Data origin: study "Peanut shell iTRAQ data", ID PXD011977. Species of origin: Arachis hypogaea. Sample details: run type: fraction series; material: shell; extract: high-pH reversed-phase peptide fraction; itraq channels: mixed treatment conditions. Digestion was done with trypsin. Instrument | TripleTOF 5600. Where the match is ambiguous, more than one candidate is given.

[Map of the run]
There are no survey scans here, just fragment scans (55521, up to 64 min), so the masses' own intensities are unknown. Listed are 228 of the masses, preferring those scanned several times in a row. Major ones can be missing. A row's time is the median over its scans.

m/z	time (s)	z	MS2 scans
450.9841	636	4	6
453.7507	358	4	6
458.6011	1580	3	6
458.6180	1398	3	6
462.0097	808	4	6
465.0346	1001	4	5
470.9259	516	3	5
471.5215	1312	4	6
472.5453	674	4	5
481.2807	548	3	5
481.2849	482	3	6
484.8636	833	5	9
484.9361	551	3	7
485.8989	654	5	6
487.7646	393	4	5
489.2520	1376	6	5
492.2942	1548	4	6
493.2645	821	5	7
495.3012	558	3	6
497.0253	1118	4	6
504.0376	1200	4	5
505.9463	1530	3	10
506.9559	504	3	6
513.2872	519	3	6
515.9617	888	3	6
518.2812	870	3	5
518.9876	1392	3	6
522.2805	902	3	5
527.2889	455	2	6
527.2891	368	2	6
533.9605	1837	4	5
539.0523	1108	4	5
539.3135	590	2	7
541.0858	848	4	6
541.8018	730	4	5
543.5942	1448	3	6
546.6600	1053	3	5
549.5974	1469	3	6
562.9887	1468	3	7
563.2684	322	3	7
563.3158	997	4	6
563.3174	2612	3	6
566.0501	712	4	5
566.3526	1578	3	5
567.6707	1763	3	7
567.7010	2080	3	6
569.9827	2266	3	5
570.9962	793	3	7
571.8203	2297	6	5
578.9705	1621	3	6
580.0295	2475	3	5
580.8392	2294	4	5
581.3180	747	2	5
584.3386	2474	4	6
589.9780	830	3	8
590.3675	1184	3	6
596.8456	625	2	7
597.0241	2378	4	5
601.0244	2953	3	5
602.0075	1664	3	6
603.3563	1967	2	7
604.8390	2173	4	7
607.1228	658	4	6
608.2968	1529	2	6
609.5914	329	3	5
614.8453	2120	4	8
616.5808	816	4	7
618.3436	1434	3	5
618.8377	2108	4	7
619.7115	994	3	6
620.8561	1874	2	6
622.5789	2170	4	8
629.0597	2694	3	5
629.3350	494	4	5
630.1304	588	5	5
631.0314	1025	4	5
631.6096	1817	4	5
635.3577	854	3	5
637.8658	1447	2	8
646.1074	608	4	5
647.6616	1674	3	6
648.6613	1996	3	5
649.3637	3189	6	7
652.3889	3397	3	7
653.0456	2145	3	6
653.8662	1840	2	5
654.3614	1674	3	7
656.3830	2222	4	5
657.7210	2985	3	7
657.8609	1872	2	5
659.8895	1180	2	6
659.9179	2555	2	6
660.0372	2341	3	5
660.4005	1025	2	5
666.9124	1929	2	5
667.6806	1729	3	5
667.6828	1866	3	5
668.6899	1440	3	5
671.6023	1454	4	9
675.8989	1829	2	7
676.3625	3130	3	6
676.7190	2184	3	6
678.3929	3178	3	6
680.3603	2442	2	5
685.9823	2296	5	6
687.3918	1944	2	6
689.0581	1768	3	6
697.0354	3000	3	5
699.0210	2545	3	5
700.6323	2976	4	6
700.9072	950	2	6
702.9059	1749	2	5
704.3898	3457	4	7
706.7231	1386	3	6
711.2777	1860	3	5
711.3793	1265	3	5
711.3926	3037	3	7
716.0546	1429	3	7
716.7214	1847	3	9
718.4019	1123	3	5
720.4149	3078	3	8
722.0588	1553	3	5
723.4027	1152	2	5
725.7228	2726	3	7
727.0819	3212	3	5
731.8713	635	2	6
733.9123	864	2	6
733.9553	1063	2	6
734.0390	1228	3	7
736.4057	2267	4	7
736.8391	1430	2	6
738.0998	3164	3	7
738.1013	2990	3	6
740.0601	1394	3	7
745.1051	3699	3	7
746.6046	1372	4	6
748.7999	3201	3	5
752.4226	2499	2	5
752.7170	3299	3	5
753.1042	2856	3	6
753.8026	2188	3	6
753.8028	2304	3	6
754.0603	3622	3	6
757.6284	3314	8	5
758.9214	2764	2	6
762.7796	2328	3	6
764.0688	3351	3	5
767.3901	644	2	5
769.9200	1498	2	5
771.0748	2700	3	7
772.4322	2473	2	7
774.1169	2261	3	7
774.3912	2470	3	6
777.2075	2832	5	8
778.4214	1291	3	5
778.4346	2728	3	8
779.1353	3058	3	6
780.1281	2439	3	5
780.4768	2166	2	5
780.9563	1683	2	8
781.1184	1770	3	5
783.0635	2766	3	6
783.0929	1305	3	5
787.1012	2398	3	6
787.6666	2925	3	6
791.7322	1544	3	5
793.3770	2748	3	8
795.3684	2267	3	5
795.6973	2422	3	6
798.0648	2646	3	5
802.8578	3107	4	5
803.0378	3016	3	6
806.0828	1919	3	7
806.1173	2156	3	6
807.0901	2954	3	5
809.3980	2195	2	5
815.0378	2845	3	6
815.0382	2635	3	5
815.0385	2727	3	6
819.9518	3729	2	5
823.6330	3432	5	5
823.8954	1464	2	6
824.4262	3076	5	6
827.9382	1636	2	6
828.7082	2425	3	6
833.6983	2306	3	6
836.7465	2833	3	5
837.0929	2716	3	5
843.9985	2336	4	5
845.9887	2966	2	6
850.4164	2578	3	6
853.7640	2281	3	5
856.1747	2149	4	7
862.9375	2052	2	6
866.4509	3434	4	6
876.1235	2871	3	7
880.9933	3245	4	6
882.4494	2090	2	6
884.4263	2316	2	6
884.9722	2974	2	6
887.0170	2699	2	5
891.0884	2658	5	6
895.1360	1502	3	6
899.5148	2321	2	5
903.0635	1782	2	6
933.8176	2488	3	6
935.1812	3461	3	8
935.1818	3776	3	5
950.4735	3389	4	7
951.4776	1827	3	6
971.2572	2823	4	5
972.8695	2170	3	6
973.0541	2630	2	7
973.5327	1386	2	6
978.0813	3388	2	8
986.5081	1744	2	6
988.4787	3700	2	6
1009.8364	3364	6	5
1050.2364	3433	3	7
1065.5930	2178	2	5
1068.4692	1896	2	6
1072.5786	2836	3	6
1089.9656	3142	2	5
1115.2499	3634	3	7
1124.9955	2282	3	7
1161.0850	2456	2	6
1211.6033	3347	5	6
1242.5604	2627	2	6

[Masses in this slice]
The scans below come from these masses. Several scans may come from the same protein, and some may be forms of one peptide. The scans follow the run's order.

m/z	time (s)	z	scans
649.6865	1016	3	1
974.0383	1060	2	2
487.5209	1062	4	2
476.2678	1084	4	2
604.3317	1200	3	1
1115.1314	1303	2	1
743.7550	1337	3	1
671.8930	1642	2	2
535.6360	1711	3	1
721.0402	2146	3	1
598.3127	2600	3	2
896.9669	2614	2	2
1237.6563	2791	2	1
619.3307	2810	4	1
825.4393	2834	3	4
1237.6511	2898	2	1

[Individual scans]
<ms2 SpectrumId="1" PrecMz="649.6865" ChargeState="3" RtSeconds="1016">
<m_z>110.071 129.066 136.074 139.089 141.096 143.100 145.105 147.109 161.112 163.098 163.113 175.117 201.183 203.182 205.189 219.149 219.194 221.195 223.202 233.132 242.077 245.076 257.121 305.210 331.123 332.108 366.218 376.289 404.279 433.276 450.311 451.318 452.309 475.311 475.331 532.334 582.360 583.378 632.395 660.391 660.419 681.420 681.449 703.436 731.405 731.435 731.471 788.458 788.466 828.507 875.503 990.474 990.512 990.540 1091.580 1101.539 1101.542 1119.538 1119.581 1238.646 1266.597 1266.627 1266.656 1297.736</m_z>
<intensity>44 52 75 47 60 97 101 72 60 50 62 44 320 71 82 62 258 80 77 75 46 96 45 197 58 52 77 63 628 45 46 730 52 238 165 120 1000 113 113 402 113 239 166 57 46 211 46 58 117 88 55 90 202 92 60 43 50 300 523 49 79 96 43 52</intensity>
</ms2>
Candidate: [iTRAQ8plex]-VAGQAGSDEFVMK[iTRAQ8plex] (confidence 99%)
Protein: K Homology domain-containing protein (Ahy_B06g085850, A0A444YVT5)
Fragment assignments:
m/z 451.318: y1 +K[iTRAQ8plex]
m/z 582.360: y2 +M
m/z 681.420: y3 +V
m/z 828.507: y4 +F
m/z 404.279: b1 +[iTRAQ8plex]-V
m/z 475.311: b2 +A
m/z 532.334: b3 +G
m/z 660.391: b4 +Q
m/z 731.435: b5 +A
m/z 788.458: b6 +G
m/z 875.503: b7 +S
m/z 990.512: b8 +D
m/z 1119.538: b9 +E
m/z 1266.627: b10 +F
m/z 1101.542: b9-H2O
m/z 376.289: a1
m/z 703.436: a5
m/z 129.066: AG internal
m/z 245.076: DE internal
m/z 331.123: AGSD internal
m/z 332.108: SDE internal
m/z 305.210: intact tag

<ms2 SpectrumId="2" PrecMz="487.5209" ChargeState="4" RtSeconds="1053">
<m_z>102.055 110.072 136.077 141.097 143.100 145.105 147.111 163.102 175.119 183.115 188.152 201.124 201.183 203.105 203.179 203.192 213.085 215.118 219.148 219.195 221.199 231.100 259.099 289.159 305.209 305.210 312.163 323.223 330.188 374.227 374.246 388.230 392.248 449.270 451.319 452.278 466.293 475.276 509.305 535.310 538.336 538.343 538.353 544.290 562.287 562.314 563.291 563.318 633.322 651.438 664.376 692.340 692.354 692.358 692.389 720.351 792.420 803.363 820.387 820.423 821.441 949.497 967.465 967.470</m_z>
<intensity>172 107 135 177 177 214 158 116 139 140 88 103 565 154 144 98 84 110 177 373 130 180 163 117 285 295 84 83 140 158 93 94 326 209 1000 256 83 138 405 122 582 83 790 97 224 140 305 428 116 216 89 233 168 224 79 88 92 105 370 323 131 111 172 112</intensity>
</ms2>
Candidate: [iTRAQ8plex]-SGNEQFVTELSK[iTRAQ8plex] (confidence 99%)
Protein: Dolichyl-diphosphooligosaccharide--protein glycosyltransferase 48 kDa subunit (Ahy_B03g068147, A0A445A8R7)
Fragment assignments:
m/z 451.319: y1 +K[iTRAQ8plex]
m/z 538.353: y2 +S
m/z 651.438: y3 +L
m/z 392.248: b1 +[iTRAQ8plex]-S
m/z 449.270: b2 +G
m/z 563.318: b3 +N
m/z 692.354: b4 +E
m/z 820.423: b5 +Q
m/z 967.470: b6 +F
m/z 535.310: a3
m/z 792.420: a5
m/z 102.055: imm(E)

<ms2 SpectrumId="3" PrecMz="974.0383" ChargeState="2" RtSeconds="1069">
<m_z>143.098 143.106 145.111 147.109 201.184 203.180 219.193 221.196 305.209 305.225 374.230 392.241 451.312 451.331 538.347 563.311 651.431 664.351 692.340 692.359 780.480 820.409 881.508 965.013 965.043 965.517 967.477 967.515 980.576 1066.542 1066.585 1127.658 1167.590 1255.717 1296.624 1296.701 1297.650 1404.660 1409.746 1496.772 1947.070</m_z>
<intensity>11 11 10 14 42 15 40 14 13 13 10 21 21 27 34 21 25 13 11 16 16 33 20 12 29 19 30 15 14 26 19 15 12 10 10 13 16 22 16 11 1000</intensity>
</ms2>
The same neutral mass as scan 2, at another charge and at about the same time. Shared peaks include that scan's b1, b3, b4, b5, b6, y1, y2 and y3.
Candidate: [iTRAQ8plex]-SGNEQFVTELSK[iTRAQ8plex] (confidence 99%)
Protein: Dolichyl-diphosphooligosaccharide--protein glycosyltransferase 48 kDa subunit (Ahy_B03g068147, A0A445A8R7)
Fragment assignments:
m/z 451.312: y1 +K[iTRAQ8plex]
m/z 538.347: y2 +S
m/z 651.431: y3 +L
m/z 780.480: y4 +E
m/z 881.508: y5 +T
m/z 980.576: y6 +V
m/z 1127.658: y7 +F
m/z 1255.717: y8 +Q
m/z 392.241: b1 +[iTRAQ8plex]-S
m/z 563.311: b3 +GN
m/z 692.359: b4 +E
m/z 820.409: b5 +Q
m/z 967.477: b6 +F
m/z 1066.542: b7 +V
m/z 1167.590: b8 +T
m/z 1296.624: b9 +E
m/z 1409.746: b10 +L
m/z 1496.772: b11 +S
m/z 664.351: a4
m/z 965.043: parent-H2O 2+
m/z 965.517: parent-NH3 2+
m/z 1947.070: parent
m/z 305.209: intact tag

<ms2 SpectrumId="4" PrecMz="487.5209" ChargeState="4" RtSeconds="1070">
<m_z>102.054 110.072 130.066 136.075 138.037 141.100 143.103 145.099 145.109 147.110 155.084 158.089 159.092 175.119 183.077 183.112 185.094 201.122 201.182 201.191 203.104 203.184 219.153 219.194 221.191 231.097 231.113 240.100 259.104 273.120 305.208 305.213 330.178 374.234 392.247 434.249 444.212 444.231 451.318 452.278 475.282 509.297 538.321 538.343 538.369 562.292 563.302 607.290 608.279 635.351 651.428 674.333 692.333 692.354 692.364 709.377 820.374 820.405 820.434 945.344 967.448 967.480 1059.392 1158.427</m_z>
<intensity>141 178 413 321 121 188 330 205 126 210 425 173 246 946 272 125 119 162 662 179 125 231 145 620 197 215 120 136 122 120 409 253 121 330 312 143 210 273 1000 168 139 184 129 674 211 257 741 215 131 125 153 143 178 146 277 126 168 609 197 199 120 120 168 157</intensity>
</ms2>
The same precursor as scan 2 and at about the same time. Shared peaks include scan 2's b1, b4, b5, b6, y1, y2 and y3.
Candidate: [iTRAQ8plex]-SGNEQFVTELSK[iTRAQ8plex] (confidence 99%)
Protein: Dolichyl-diphosphooligosaccharide--protein glycosyltransferase 48 kDa subunit (Ahy_B03g068147, A0A445A8R7)
Fragment assignments:
m/z 451.318: y1 +K[iTRAQ8plex]
m/z 538.343: y2 +S
m/z 651.428: y3 +L
m/z 392.247: b1 +[iTRAQ8plex]-S
m/z 563.302: b3 +GN
m/z 692.354: b4 +E
m/z 820.405: b5 +Q
m/z 967.480: b6 +F
m/z 674.333: b4-H2O
m/z 102.054: imm(E)
m/z 305.213: intact tag

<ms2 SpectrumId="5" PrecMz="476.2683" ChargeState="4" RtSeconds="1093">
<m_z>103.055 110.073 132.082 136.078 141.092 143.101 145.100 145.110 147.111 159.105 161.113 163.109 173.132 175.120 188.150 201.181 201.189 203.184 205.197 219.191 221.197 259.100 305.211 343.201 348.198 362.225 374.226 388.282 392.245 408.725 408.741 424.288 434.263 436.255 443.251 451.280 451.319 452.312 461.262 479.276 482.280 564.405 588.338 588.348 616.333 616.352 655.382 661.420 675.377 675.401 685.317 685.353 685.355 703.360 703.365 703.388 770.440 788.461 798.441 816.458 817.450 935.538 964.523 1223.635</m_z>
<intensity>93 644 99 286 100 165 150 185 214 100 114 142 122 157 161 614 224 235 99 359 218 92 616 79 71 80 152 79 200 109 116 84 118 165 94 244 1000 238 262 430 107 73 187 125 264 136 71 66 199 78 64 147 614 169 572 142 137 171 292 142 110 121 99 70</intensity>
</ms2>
Candidate: [iTRAQ8plex]-SSHSIFFNNLK[iTRAQ8plex] (confidence 90%)
Protein: Dolichyl-diphosphooligosaccharide--protein glycosyltransferase 48 kDa subunit (Ahy_B03g068147, A0A445A8R7)
Fragment assignments:
m/z 451.319: y1 +K[iTRAQ8plex]
m/z 564.405: y2 +L
m/z 392.245: b1 +[iTRAQ8plex]-S
m/z 479.276: b2 +S
m/z 616.333: b3 +H
m/z 703.365: b4 +S
m/z 816.458: b5 +I
m/z 408.725: b5 2+
m/z 661.420: y3-NH3
m/z 703.388: y9-H2O 2+
m/z 461.262: b2-H2O
m/z 685.355: b4-H2O
m/z 798.441: b5-H2O
m/z 451.280: a2
m/z 588.338: a3
m/z 675.377: a4
m/z 788.461: a5
m/z 110.073: imm(H)
m/z 305.211: intact tag

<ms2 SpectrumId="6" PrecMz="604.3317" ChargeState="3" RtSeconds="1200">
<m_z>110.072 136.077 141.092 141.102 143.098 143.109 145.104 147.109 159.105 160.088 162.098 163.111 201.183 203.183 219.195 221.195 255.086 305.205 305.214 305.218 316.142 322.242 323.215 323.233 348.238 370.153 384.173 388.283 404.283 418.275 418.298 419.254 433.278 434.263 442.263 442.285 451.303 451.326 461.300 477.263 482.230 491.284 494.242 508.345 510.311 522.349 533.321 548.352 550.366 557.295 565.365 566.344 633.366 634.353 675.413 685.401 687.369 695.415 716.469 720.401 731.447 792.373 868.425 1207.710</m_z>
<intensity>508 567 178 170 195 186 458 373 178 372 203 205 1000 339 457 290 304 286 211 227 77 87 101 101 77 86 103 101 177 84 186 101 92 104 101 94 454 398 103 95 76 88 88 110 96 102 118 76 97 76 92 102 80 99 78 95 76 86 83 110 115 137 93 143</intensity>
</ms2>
Candidate: unknown

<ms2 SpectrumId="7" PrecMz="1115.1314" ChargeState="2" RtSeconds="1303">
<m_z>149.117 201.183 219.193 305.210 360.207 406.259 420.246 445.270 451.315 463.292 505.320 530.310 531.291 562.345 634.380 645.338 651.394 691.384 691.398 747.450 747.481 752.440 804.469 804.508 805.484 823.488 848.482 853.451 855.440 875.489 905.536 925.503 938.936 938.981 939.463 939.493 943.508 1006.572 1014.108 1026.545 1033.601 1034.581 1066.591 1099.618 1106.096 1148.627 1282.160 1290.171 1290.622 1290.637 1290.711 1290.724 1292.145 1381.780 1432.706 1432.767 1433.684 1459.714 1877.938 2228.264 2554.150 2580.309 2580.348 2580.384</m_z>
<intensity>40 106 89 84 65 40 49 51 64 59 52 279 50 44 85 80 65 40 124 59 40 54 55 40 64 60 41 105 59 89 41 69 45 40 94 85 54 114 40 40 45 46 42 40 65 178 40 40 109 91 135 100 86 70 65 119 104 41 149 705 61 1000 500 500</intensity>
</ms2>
Candidate: [iTRAQ8plex]-TVELTGTSEAIATAEK[iTRAQ8plex] (confidence 90%)
Protein: K Homology domain-containing protein (Ahy_B06g085850, A0A444YVT5)
Fragment assignments:
m/z 451.315: y1 +K[iTRAQ8plex]
m/z 651.394: y3 +AE
m/z 752.440: y4 +T
m/z 823.488: y5 +A
m/z 691.384: y11 2+
m/z 406.259: b1 +[iTRAQ8plex]-T
m/z 505.320: b2 +V
m/z 634.380: b3 +E
m/z 747.450: b4 +L
m/z 905.536: b6 +TG
m/z 1006.572: b7 +T
m/z 562.345: y2-H2O
m/z 805.484: y5-H2O
m/z 305.210: intact tag

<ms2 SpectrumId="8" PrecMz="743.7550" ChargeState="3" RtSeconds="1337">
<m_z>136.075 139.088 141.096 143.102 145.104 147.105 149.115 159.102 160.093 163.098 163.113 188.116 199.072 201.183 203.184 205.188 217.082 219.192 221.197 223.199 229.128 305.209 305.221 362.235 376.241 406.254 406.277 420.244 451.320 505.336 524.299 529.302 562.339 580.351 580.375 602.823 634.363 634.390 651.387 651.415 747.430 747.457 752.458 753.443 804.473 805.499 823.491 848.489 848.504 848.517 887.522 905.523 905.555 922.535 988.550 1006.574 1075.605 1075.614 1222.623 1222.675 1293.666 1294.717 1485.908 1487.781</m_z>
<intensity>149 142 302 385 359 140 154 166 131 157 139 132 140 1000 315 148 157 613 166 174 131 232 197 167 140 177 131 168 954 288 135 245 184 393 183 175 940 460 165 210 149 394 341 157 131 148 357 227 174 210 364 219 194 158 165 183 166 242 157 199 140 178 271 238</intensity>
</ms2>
Same neutral mass as scan 7, in a different charge state. Recurring here: that scan's b1, b4, b6, b7, y1, y3, y4 and y5.
Candidate: [iTRAQ8plex]-TVELTGTSEAIATAEK[iTRAQ8plex] (confidence 99%)
Protein: K Homology domain-containing protein (Ahy_B06g085850, A0A444YVT5)
Fragment assignments:
m/z 451.320: y1 +K[iTRAQ8plex]
m/z 580.351: y2 +E
m/z 651.387: y3 +A
m/z 752.458: y4 +T
m/z 823.491: y5 +A
m/z 406.254: b1 +[iTRAQ8plex]-T
m/z 505.336: b2 +V
m/z 634.363: b3 +E
m/z 747.457: b4 +L
m/z 848.504: b5 +T
m/z 905.523: b6 +G
m/z 1006.574: b7 +T
m/z 1222.623: b9 +SE
m/z 1293.666: b10 +A
m/z 887.522: b6-H2O
m/z 988.550: b7-H2O
m/z 1075.605: b8-H2O

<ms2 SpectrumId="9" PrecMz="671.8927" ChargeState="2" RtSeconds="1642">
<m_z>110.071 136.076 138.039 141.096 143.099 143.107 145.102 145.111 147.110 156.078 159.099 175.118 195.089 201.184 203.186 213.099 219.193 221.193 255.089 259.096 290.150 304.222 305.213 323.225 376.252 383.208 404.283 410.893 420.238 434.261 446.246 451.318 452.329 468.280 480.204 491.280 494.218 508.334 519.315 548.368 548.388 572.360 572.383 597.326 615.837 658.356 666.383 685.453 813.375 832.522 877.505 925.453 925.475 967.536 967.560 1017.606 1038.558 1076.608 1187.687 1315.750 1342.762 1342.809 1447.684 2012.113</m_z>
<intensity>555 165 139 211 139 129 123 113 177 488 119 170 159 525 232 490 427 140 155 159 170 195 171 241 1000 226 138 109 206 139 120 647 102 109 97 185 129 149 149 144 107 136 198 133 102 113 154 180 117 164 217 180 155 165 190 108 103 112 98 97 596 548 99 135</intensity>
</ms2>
Candidate: [iTRAQ8plex]-APVLFQGIGH (confidence 99%)
Protein: Dolichyl-diphosphooligosaccharide--protein glycosyltransferase 48 kDa subunit (Ahy_B03g068147, A0A445A8R7)
Fragment assignments:
m/z 156.078: y1 +H
m/z 213.099: y2 +G
m/z 383.208: y4 +GI
m/z 967.536: y9
m/z 376.252: b1 +[iTRAQ8plex]-A
m/z 572.360: b3 +PV
m/z 685.453: b4 +L
m/z 832.522: b5 +F
m/z 1017.606: b7 +QG
m/z 1187.687: b9 +IG
m/z 195.089: y2-H2O
m/z 110.071: imm(H)
m/z 305.213: intact tag

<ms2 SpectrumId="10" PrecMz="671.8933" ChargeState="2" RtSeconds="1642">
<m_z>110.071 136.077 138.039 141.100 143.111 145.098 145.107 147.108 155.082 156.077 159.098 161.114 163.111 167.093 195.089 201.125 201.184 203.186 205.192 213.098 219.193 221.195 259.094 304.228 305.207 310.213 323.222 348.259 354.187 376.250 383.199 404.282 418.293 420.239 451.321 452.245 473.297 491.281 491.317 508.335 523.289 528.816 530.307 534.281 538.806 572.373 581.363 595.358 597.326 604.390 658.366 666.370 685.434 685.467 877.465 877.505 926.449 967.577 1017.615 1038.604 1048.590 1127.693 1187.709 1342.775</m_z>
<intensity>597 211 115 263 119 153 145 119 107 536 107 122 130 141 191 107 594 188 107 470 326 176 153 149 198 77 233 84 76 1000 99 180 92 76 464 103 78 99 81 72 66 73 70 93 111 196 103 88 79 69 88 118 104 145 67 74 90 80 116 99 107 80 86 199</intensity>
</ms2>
Same precursor as scan 9 and at about the same time. Recurring here: that scan's b1, b3, b4, b7, b9, y1, y2 and y4.
Candidate: [iTRAQ8plex]-APVLFQGIGH (confidence 99%)
Protein: Dolichyl-diphosphooligosaccharide--protein glycosyltransferase 48 kDa subunit (Ahy_B03g068147, A0A445A8R7)
Fragment assignments:
m/z 156.077: y1 +H
m/z 213.098: y2 +G
m/z 383.199: y4 +GI
m/z 376.250: b1 +[iTRAQ8plex]-A
m/z 473.297: b2 +P
m/z 572.373: b3 +V
m/z 685.467: b4 +L
m/z 1017.615: b7 +FQG
m/z 1187.709: b9 +IG
m/z 195.089: y2-H2O
m/z 348.259: a1
m/z 1342.775: parent
m/z 310.213: PVL internal
m/z 110.071: imm(H)

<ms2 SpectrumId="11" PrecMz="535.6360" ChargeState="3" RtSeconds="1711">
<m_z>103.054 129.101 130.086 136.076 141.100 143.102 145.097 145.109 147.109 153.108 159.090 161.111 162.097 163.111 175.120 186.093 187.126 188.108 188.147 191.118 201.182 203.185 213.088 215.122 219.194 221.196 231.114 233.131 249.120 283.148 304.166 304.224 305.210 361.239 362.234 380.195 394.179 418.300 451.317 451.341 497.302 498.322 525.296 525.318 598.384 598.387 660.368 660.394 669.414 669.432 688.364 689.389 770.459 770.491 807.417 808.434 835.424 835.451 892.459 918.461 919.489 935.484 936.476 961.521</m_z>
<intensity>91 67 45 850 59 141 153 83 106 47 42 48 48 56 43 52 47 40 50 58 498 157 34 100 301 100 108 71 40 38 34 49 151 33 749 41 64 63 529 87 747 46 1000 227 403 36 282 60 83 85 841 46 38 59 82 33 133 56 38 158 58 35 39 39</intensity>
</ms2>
Candidate: [iTRAQ8plex]-GYYFTAFK[iTRAQ8plex] (confidence 99%)
Protein: Dolichyl-diphosphooligosaccharide--protein glycosyltransferase 48 kDa subunit (Ahy_B03g068147, A0A445A8R7)
Fragment assignments:
m/z 451.317: y1 +K[iTRAQ8plex]
m/z 598.387: y2 +F
m/z 669.432: y3 +A
m/z 770.459: y4 +T
m/z 362.234: b1 +[iTRAQ8plex]-G
m/z 525.296: b2 +Y
m/z 688.364: b3 +Y
m/z 835.424: b4 +F
m/z 936.476: b5 +T
m/z 918.461: b5-H2O
m/z 497.302: a2
m/z 660.368: a3
m/z 136.076: imm(Y)
m/z 305.210: intact tag

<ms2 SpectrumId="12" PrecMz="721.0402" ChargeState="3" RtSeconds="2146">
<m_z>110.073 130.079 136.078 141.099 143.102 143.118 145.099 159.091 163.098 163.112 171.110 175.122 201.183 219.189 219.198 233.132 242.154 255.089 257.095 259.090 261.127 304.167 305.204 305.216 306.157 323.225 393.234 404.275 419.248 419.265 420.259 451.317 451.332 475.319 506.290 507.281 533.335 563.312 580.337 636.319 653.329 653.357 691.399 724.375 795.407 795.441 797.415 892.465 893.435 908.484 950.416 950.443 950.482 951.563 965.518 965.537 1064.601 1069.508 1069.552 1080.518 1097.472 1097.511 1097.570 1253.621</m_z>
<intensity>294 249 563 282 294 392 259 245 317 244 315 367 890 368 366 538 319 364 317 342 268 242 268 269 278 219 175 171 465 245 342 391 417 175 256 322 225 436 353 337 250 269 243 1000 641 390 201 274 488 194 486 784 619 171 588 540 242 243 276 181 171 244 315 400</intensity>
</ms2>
Candidate: [iTRAQ8plex]-NSGQSDGFVGIAAPYFAR (confidence 99%)
Protein: Uncharacterized protein (Ahy_B01g053320, A0A445ARK6)
Fragment assignments:
m/z 175.122: y1 +R
m/z 653.329: y5
m/z 724.375: y6 +A
m/z 795.407: y7 +A
m/z 908.484: y8 +I
m/z 965.518: y9 +G
m/z 1064.601: y10 +V
m/z 419.248: b1 +[iTRAQ8plex]-N
m/z 506.290: b2 +S
m/z 563.312: b3 +G
m/z 893.435: b6 +QSD
m/z 950.443: b7 +G
m/z 1097.511: b8 +F
m/z 1253.621: b10 +VG
m/z 636.319: y5-NH3
m/z 304.167: GFV internal
m/z 136.078: imm(Y)

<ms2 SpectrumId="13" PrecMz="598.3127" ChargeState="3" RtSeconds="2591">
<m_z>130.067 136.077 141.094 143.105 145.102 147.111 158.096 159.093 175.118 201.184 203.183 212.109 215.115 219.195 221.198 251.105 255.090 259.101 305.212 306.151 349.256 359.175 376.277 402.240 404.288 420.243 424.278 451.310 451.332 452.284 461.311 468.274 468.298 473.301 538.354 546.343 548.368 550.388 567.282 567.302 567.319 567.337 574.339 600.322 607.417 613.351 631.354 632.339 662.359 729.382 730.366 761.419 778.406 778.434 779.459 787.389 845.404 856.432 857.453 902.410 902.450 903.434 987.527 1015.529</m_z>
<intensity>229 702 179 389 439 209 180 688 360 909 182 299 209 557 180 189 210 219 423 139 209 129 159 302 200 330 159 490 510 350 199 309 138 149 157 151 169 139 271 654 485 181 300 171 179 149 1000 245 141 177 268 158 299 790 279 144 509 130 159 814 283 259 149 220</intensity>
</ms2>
Candidate: [iTRAQ8plex]-FDYDGIFGTALNR (confidence 99%)
Protein: UDP-sulfoquinovose synthase (SQD1, H9L6X4)
Fragment assignments:
m/z 175.118: y1 +R
m/z 402.240: y3 +LN
m/z 574.339: y5 +TA
m/z 631.354: y6 +G
m/z 778.434: y7 +F
m/z 452.284: b1 +[iTRAQ8plex]-F
m/z 567.302: b2 +D
m/z 730.366: b3 +Y
m/z 845.404: b4 +D
m/z 902.410: b5 +G
m/z 158.096: y1-NH3
m/z 613.351: y6-H2O
m/z 136.077: imm(Y)
m/z 305.212: intact tag

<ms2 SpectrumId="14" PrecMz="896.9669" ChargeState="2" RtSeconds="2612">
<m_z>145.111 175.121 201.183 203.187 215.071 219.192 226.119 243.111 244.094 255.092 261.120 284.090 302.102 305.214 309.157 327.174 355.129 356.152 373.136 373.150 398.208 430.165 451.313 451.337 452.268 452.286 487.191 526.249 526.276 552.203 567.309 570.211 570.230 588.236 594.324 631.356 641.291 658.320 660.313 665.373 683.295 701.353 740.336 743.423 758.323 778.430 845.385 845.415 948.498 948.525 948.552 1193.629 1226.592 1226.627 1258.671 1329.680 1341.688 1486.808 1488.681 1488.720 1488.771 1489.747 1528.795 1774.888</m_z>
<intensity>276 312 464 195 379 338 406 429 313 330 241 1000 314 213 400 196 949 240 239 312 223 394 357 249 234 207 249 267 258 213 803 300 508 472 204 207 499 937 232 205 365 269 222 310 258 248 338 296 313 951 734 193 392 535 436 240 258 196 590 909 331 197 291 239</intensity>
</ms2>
The same neutral mass as scan 13, in a different charge state and at about the same time. The peaks in common include scan 13's b1, b2, b4, y1, y6 and y7.
Candidate: [iTRAQ8plex]-FDYDGIFGTALNR (confidence 99%)
Protein: UDP-sulfoquinovose synthase (SQD1, H9L6X4)
Fragment assignments:
m/z 175.121: y1 +R
m/z 631.356: y6
m/z 778.430: y7 +F
m/z 948.525: y9 +GI
m/z 1226.627: y11 +YD
m/z 452.286: b1 +[iTRAQ8plex]-F
m/z 567.309: b2 +D
m/z 845.385: b4 +YD
m/z 305.214: intact tag

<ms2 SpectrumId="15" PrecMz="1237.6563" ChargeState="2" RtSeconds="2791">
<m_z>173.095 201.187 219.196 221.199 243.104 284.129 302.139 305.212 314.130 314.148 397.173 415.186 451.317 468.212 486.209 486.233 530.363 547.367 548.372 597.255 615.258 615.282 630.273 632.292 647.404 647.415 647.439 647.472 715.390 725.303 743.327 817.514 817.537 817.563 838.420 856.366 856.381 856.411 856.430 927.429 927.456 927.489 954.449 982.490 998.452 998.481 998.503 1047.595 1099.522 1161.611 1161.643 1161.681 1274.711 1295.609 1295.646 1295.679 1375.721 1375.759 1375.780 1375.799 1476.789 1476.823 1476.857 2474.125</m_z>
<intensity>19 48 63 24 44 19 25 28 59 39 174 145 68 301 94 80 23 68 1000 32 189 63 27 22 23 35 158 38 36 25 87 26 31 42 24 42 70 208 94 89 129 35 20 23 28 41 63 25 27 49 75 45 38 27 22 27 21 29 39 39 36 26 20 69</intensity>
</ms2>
Candidate: [Acetyl]-AEATAEQLAATTINDDGIVPK[iTRAQ8plex] (confidence 99%)
Protein: asparagine--tRNA ligase (Ahy_B05g074639, A0A444YZE4)
Fragment assignments:
m/z 451.317: y1 +K[iTRAQ8plex]
m/z 548.372: y2 +P
m/z 647.439: y3 +V
m/z 817.537: y5 +GI
m/z 1047.595: y7 +DD
m/z 1161.643: y8 +N
m/z 1274.711: y9 +I
m/z 1375.780: y10 +T
m/z 1476.823: y11 +T
m/z 314.130: b3 +[Acetyl]-AEA
m/z 415.186: b4 +T
m/z 615.258: b6 +AE
m/z 743.327: b7 +Q
m/z 856.411: b8 +L
m/z 927.429: b9 +A
m/z 998.481: b10 +A
m/z 1099.522: b11 +T
m/z 530.363: y2-H2O
m/z 397.173: b4-H2O
m/z 468.212: b5-H2O
m/z 597.255: b6-H2O
m/z 725.303: b7-H2O
m/z 1295.646: b13-H2O
m/z 305.212: intact tag

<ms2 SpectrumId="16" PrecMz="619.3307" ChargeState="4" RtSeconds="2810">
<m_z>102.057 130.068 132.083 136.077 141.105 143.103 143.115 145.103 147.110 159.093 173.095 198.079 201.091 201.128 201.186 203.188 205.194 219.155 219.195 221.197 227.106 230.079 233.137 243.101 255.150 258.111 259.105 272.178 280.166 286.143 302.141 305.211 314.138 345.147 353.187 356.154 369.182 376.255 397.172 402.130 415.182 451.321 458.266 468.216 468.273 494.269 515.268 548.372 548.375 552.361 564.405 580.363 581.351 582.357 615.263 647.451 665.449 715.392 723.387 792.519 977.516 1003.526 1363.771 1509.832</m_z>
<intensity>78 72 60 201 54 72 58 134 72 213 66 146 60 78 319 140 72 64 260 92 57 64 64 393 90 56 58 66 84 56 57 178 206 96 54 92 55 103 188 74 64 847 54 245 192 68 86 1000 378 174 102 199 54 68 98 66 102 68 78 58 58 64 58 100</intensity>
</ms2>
Same neutral mass as scan 15, in a different charge state and at about the same time. The peaks in common include that scan's b3, b4, b6, y1, y2 and y3.
Candidate: [Acetyl]-AEATAEQLAATTINDDGIVPK[iTRAQ8plex] (confidence 90%)
Protein: asparagine--tRNA ligase (Ahy_B05g074639, A0A444YZE4)
Fragment assignments:
m/z 451.321: y1 +K[iTRAQ8plex]
m/z 548.372: y2 +P
m/z 647.451: y3 +V
m/z 243.101: b2 +[Acetyl]-AE
m/z 314.138: b3 +A
m/z 415.182: b4 +T
m/z 615.263: b6 +AE
m/z 397.172: b4-H2O
m/z 468.216: b5-H2O
m/z 286.143: a3
m/z 402.130: NDDG internal
m/z 102.057: imm(E)

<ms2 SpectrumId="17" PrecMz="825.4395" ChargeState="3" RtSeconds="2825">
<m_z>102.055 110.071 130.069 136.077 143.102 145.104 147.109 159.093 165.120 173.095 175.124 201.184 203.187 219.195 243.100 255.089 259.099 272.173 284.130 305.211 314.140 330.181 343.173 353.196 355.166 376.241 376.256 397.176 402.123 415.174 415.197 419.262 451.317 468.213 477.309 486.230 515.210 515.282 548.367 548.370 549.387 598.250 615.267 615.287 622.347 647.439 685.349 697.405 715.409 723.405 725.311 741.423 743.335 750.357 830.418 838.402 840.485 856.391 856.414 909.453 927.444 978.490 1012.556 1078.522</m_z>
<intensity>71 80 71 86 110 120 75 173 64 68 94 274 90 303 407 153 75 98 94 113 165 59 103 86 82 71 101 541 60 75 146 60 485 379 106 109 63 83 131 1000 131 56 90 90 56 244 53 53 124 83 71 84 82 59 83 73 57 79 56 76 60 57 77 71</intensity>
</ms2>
Same neutral mass as scan 15, in a different charge state. The peaks in common include scan 15's b3, b6, b7, b8, b9, y1, y2 and y3.
Candidate: [Acetyl]-AEATAEQLAATTINDDGIVPK[iTRAQ8plex] (confidence 99%)
Protein: asparagine--tRNA ligase (Ahy_B05g074639, A0A444YZE4)
Fragment assignments:
m/z 451.317: y1 +K[iTRAQ8plex]
m/z 548.370: y2 +P
m/z 647.439: y3 +V
m/z 243.100: b2 +[Acetyl]-AE
m/z 314.140: b3 +A
m/z 415.174: b4 +T
m/z 615.267: b6 +AE
m/z 743.335: b7 +Q
m/z 856.414: b8 +L
m/z 927.444: b9 +A
m/z 397.176: b4-H2O
m/z 468.213: b5-H2O
m/z 725.311: b7-H2O
m/z 838.402: b8-H2O
m/z 102.055: imm(E)

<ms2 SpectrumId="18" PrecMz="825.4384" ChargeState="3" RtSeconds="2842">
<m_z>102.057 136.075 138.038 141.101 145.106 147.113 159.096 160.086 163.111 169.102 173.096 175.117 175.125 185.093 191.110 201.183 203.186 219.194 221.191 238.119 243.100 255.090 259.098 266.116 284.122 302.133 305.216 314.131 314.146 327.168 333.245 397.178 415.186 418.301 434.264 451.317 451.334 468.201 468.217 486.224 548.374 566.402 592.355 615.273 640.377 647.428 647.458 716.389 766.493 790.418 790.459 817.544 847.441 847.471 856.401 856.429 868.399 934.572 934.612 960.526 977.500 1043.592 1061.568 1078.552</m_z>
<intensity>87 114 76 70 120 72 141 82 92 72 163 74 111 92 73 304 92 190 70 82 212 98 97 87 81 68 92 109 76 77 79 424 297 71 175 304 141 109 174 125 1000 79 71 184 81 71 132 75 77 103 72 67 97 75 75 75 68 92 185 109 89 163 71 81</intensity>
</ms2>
The same neutral mass as scan 16, in a different charge state. The peaks in common include that scan's b2, b3, b4, b6, y1 and y2.
Candidate: [Acetyl]-AEATAEQLAATTINDDGIVPK[iTRAQ8plex] (confidence 99%)
Protein: asparagine--tRNA ligase (Ahy_B05g074639, A0A444YZE4)
Fragment assignments:
m/z 451.317: y1 +K[iTRAQ8plex]
m/z 548.374: y2 +P
m/z 647.428: y3 +V
m/z 817.544: y5 +GI
m/z 243.100: b2 +[Acetyl]-AE
m/z 314.131: b3 +A
m/z 415.186: b4 +T
m/z 486.224: b5 +A
m/z 615.273: b6 +E
m/z 856.401: b8 +QL
m/z 397.178: b4-H2O
m/z 468.201: b5-H2O
m/z 302.133: EAT internal
m/z 305.216: intact tag

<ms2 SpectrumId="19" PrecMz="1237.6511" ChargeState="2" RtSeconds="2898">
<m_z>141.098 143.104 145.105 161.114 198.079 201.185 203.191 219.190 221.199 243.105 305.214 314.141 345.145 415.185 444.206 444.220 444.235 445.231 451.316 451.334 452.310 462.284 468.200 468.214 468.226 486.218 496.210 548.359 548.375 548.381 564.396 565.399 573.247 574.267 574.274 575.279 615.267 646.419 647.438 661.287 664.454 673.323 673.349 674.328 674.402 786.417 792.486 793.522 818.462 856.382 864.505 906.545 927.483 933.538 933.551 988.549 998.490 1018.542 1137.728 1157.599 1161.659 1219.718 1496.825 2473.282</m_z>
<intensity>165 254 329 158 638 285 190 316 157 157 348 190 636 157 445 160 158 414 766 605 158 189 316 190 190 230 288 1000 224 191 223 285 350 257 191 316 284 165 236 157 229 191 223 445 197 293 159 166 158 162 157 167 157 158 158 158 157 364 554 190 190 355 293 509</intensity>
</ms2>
Same neutral mass as scan 18, in a different charge state. Shared peaks include that scan's b4, b5, b6, y1, y2 and y3.
Candidate: [Acetyl]-AEATAEQLAATTINDDGIVPK[iTRAQ8plex] (confidence 90%)
Protein: asparagine--tRNA ligase (Ahy_B05g074639, A0A444YZE4)
Fragment assignments:
m/z 451.316: y1 +K[iTRAQ8plex]
m/z 548.375: y2 +P
m/z 647.438: y3 +V
m/z 1161.659: y8
m/z 314.141: b3 +[Acetyl]-AEA
m/z 415.185: b4 +T
m/z 486.218: b5 +A
m/z 615.267: b6 +E
m/z 998.490: b10
m/z 468.214: b5-H2O
m/z 305.214: intact tag

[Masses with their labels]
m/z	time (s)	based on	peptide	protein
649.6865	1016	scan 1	[iTRAQ8plex]-VAGQAGSDEFVMK[iTRAQ8plex]	K Homology domain-containing protein (A0A444YVT5)
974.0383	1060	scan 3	[iTRAQ8plex]-SGNEQFVTELSK[iTRAQ8plex]	Dolichyl-diphosphooligosaccharide--protein glycosyltransferase 48 kDa subunit (A0A445A8R7)
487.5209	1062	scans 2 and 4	[iTRAQ8plex]-SGNEQFVTELSK[iTRAQ8plex]	Dolichyl-diphosphooligosaccharide--protein glycosyltransferase 48 kDa subunit (A0A445A8R7)
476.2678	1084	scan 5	[iTRAQ8plex]-SSHSIFFNNLK[iTRAQ8plex]	Dolichyl-diphosphooligosaccharide--protein glycosyltransferase 48 kDa subunit (A0A445A8R7)
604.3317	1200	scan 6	not assigned	-
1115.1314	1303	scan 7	[iTRAQ8plex]-TVELTGTSEAIATAEK[iTRAQ8plex]	K Homology domain-containing protein (A0A444YVT5)
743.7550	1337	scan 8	[iTRAQ8plex]-TVELTGTSEAIATAEK[iTRAQ8plex]	K Homology domain-containing protein (A0A444YVT5)
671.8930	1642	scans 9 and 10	[iTRAQ8plex]-APVLFQGIGH	Dolichyl-diphosphooligosaccharide--protein glycosyltransferase 48 kDa subunit (A0A445A8R7)
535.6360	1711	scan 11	[iTRAQ8plex]-GYYFTAFK[iTRAQ8plex]	Dolichyl-diphosphooligosaccharide--protein glycosyltransferase 48 kDa subunit (A0A445A8R7)
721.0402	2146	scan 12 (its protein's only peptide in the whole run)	[iTRAQ8plex]-NSGQSDGFVGIAAPYFAR	Uncharacterized protein (A0A445ARK6) (rests on one peptide)
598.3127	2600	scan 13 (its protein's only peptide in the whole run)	[iTRAQ8plex]-FDYDGIFGTALNR	SQD1 (rests on one peptide)
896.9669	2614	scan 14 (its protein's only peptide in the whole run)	[iTRAQ8plex]-FDYDGIFGTALNR	SQD1 (rests on one peptide)
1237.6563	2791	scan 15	[Acetyl]-AEATAEQLAATTINDDGIVPK[iTRAQ8plex]	asparagine--tRNA ligase (A0A444YZE4)
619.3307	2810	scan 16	[Acetyl]-AEATAEQLAATTINDDGIVPK[iTRAQ8plex]	asparagine--tRNA ligase (A0A444YZE4)
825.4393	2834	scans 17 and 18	[Acetyl]-AEATAEQLAATTINDDGIVPK[iTRAQ8plex]	asparagine--tRNA ligase (A0A444YZE4)
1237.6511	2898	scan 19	[Acetyl]-AEATAEQLAATTINDDGIVPK[iTRAQ8plex]	asparagine--tRNA ligase (A0A444YZE4)

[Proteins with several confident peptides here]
- Scans 1, 7 and 8: 2 peptides of K Homology domain-containing protein (Ahy_B06g085850, A0A444YVT5). These scans cover residues 175-190 and 211-223 of its 638 residues.
- Scans 2, 3, 4, 5, 9, 10 and 11: 4 peptides of Dolichyl-diphosphooligosaccharide--protein glycosyltransferase 48 kDa subunit (Ahy_B03g068147, A0A445A8R7). These scans cover residues 41-51, 177-186, 269-280 and 357-364 of its 434 residues.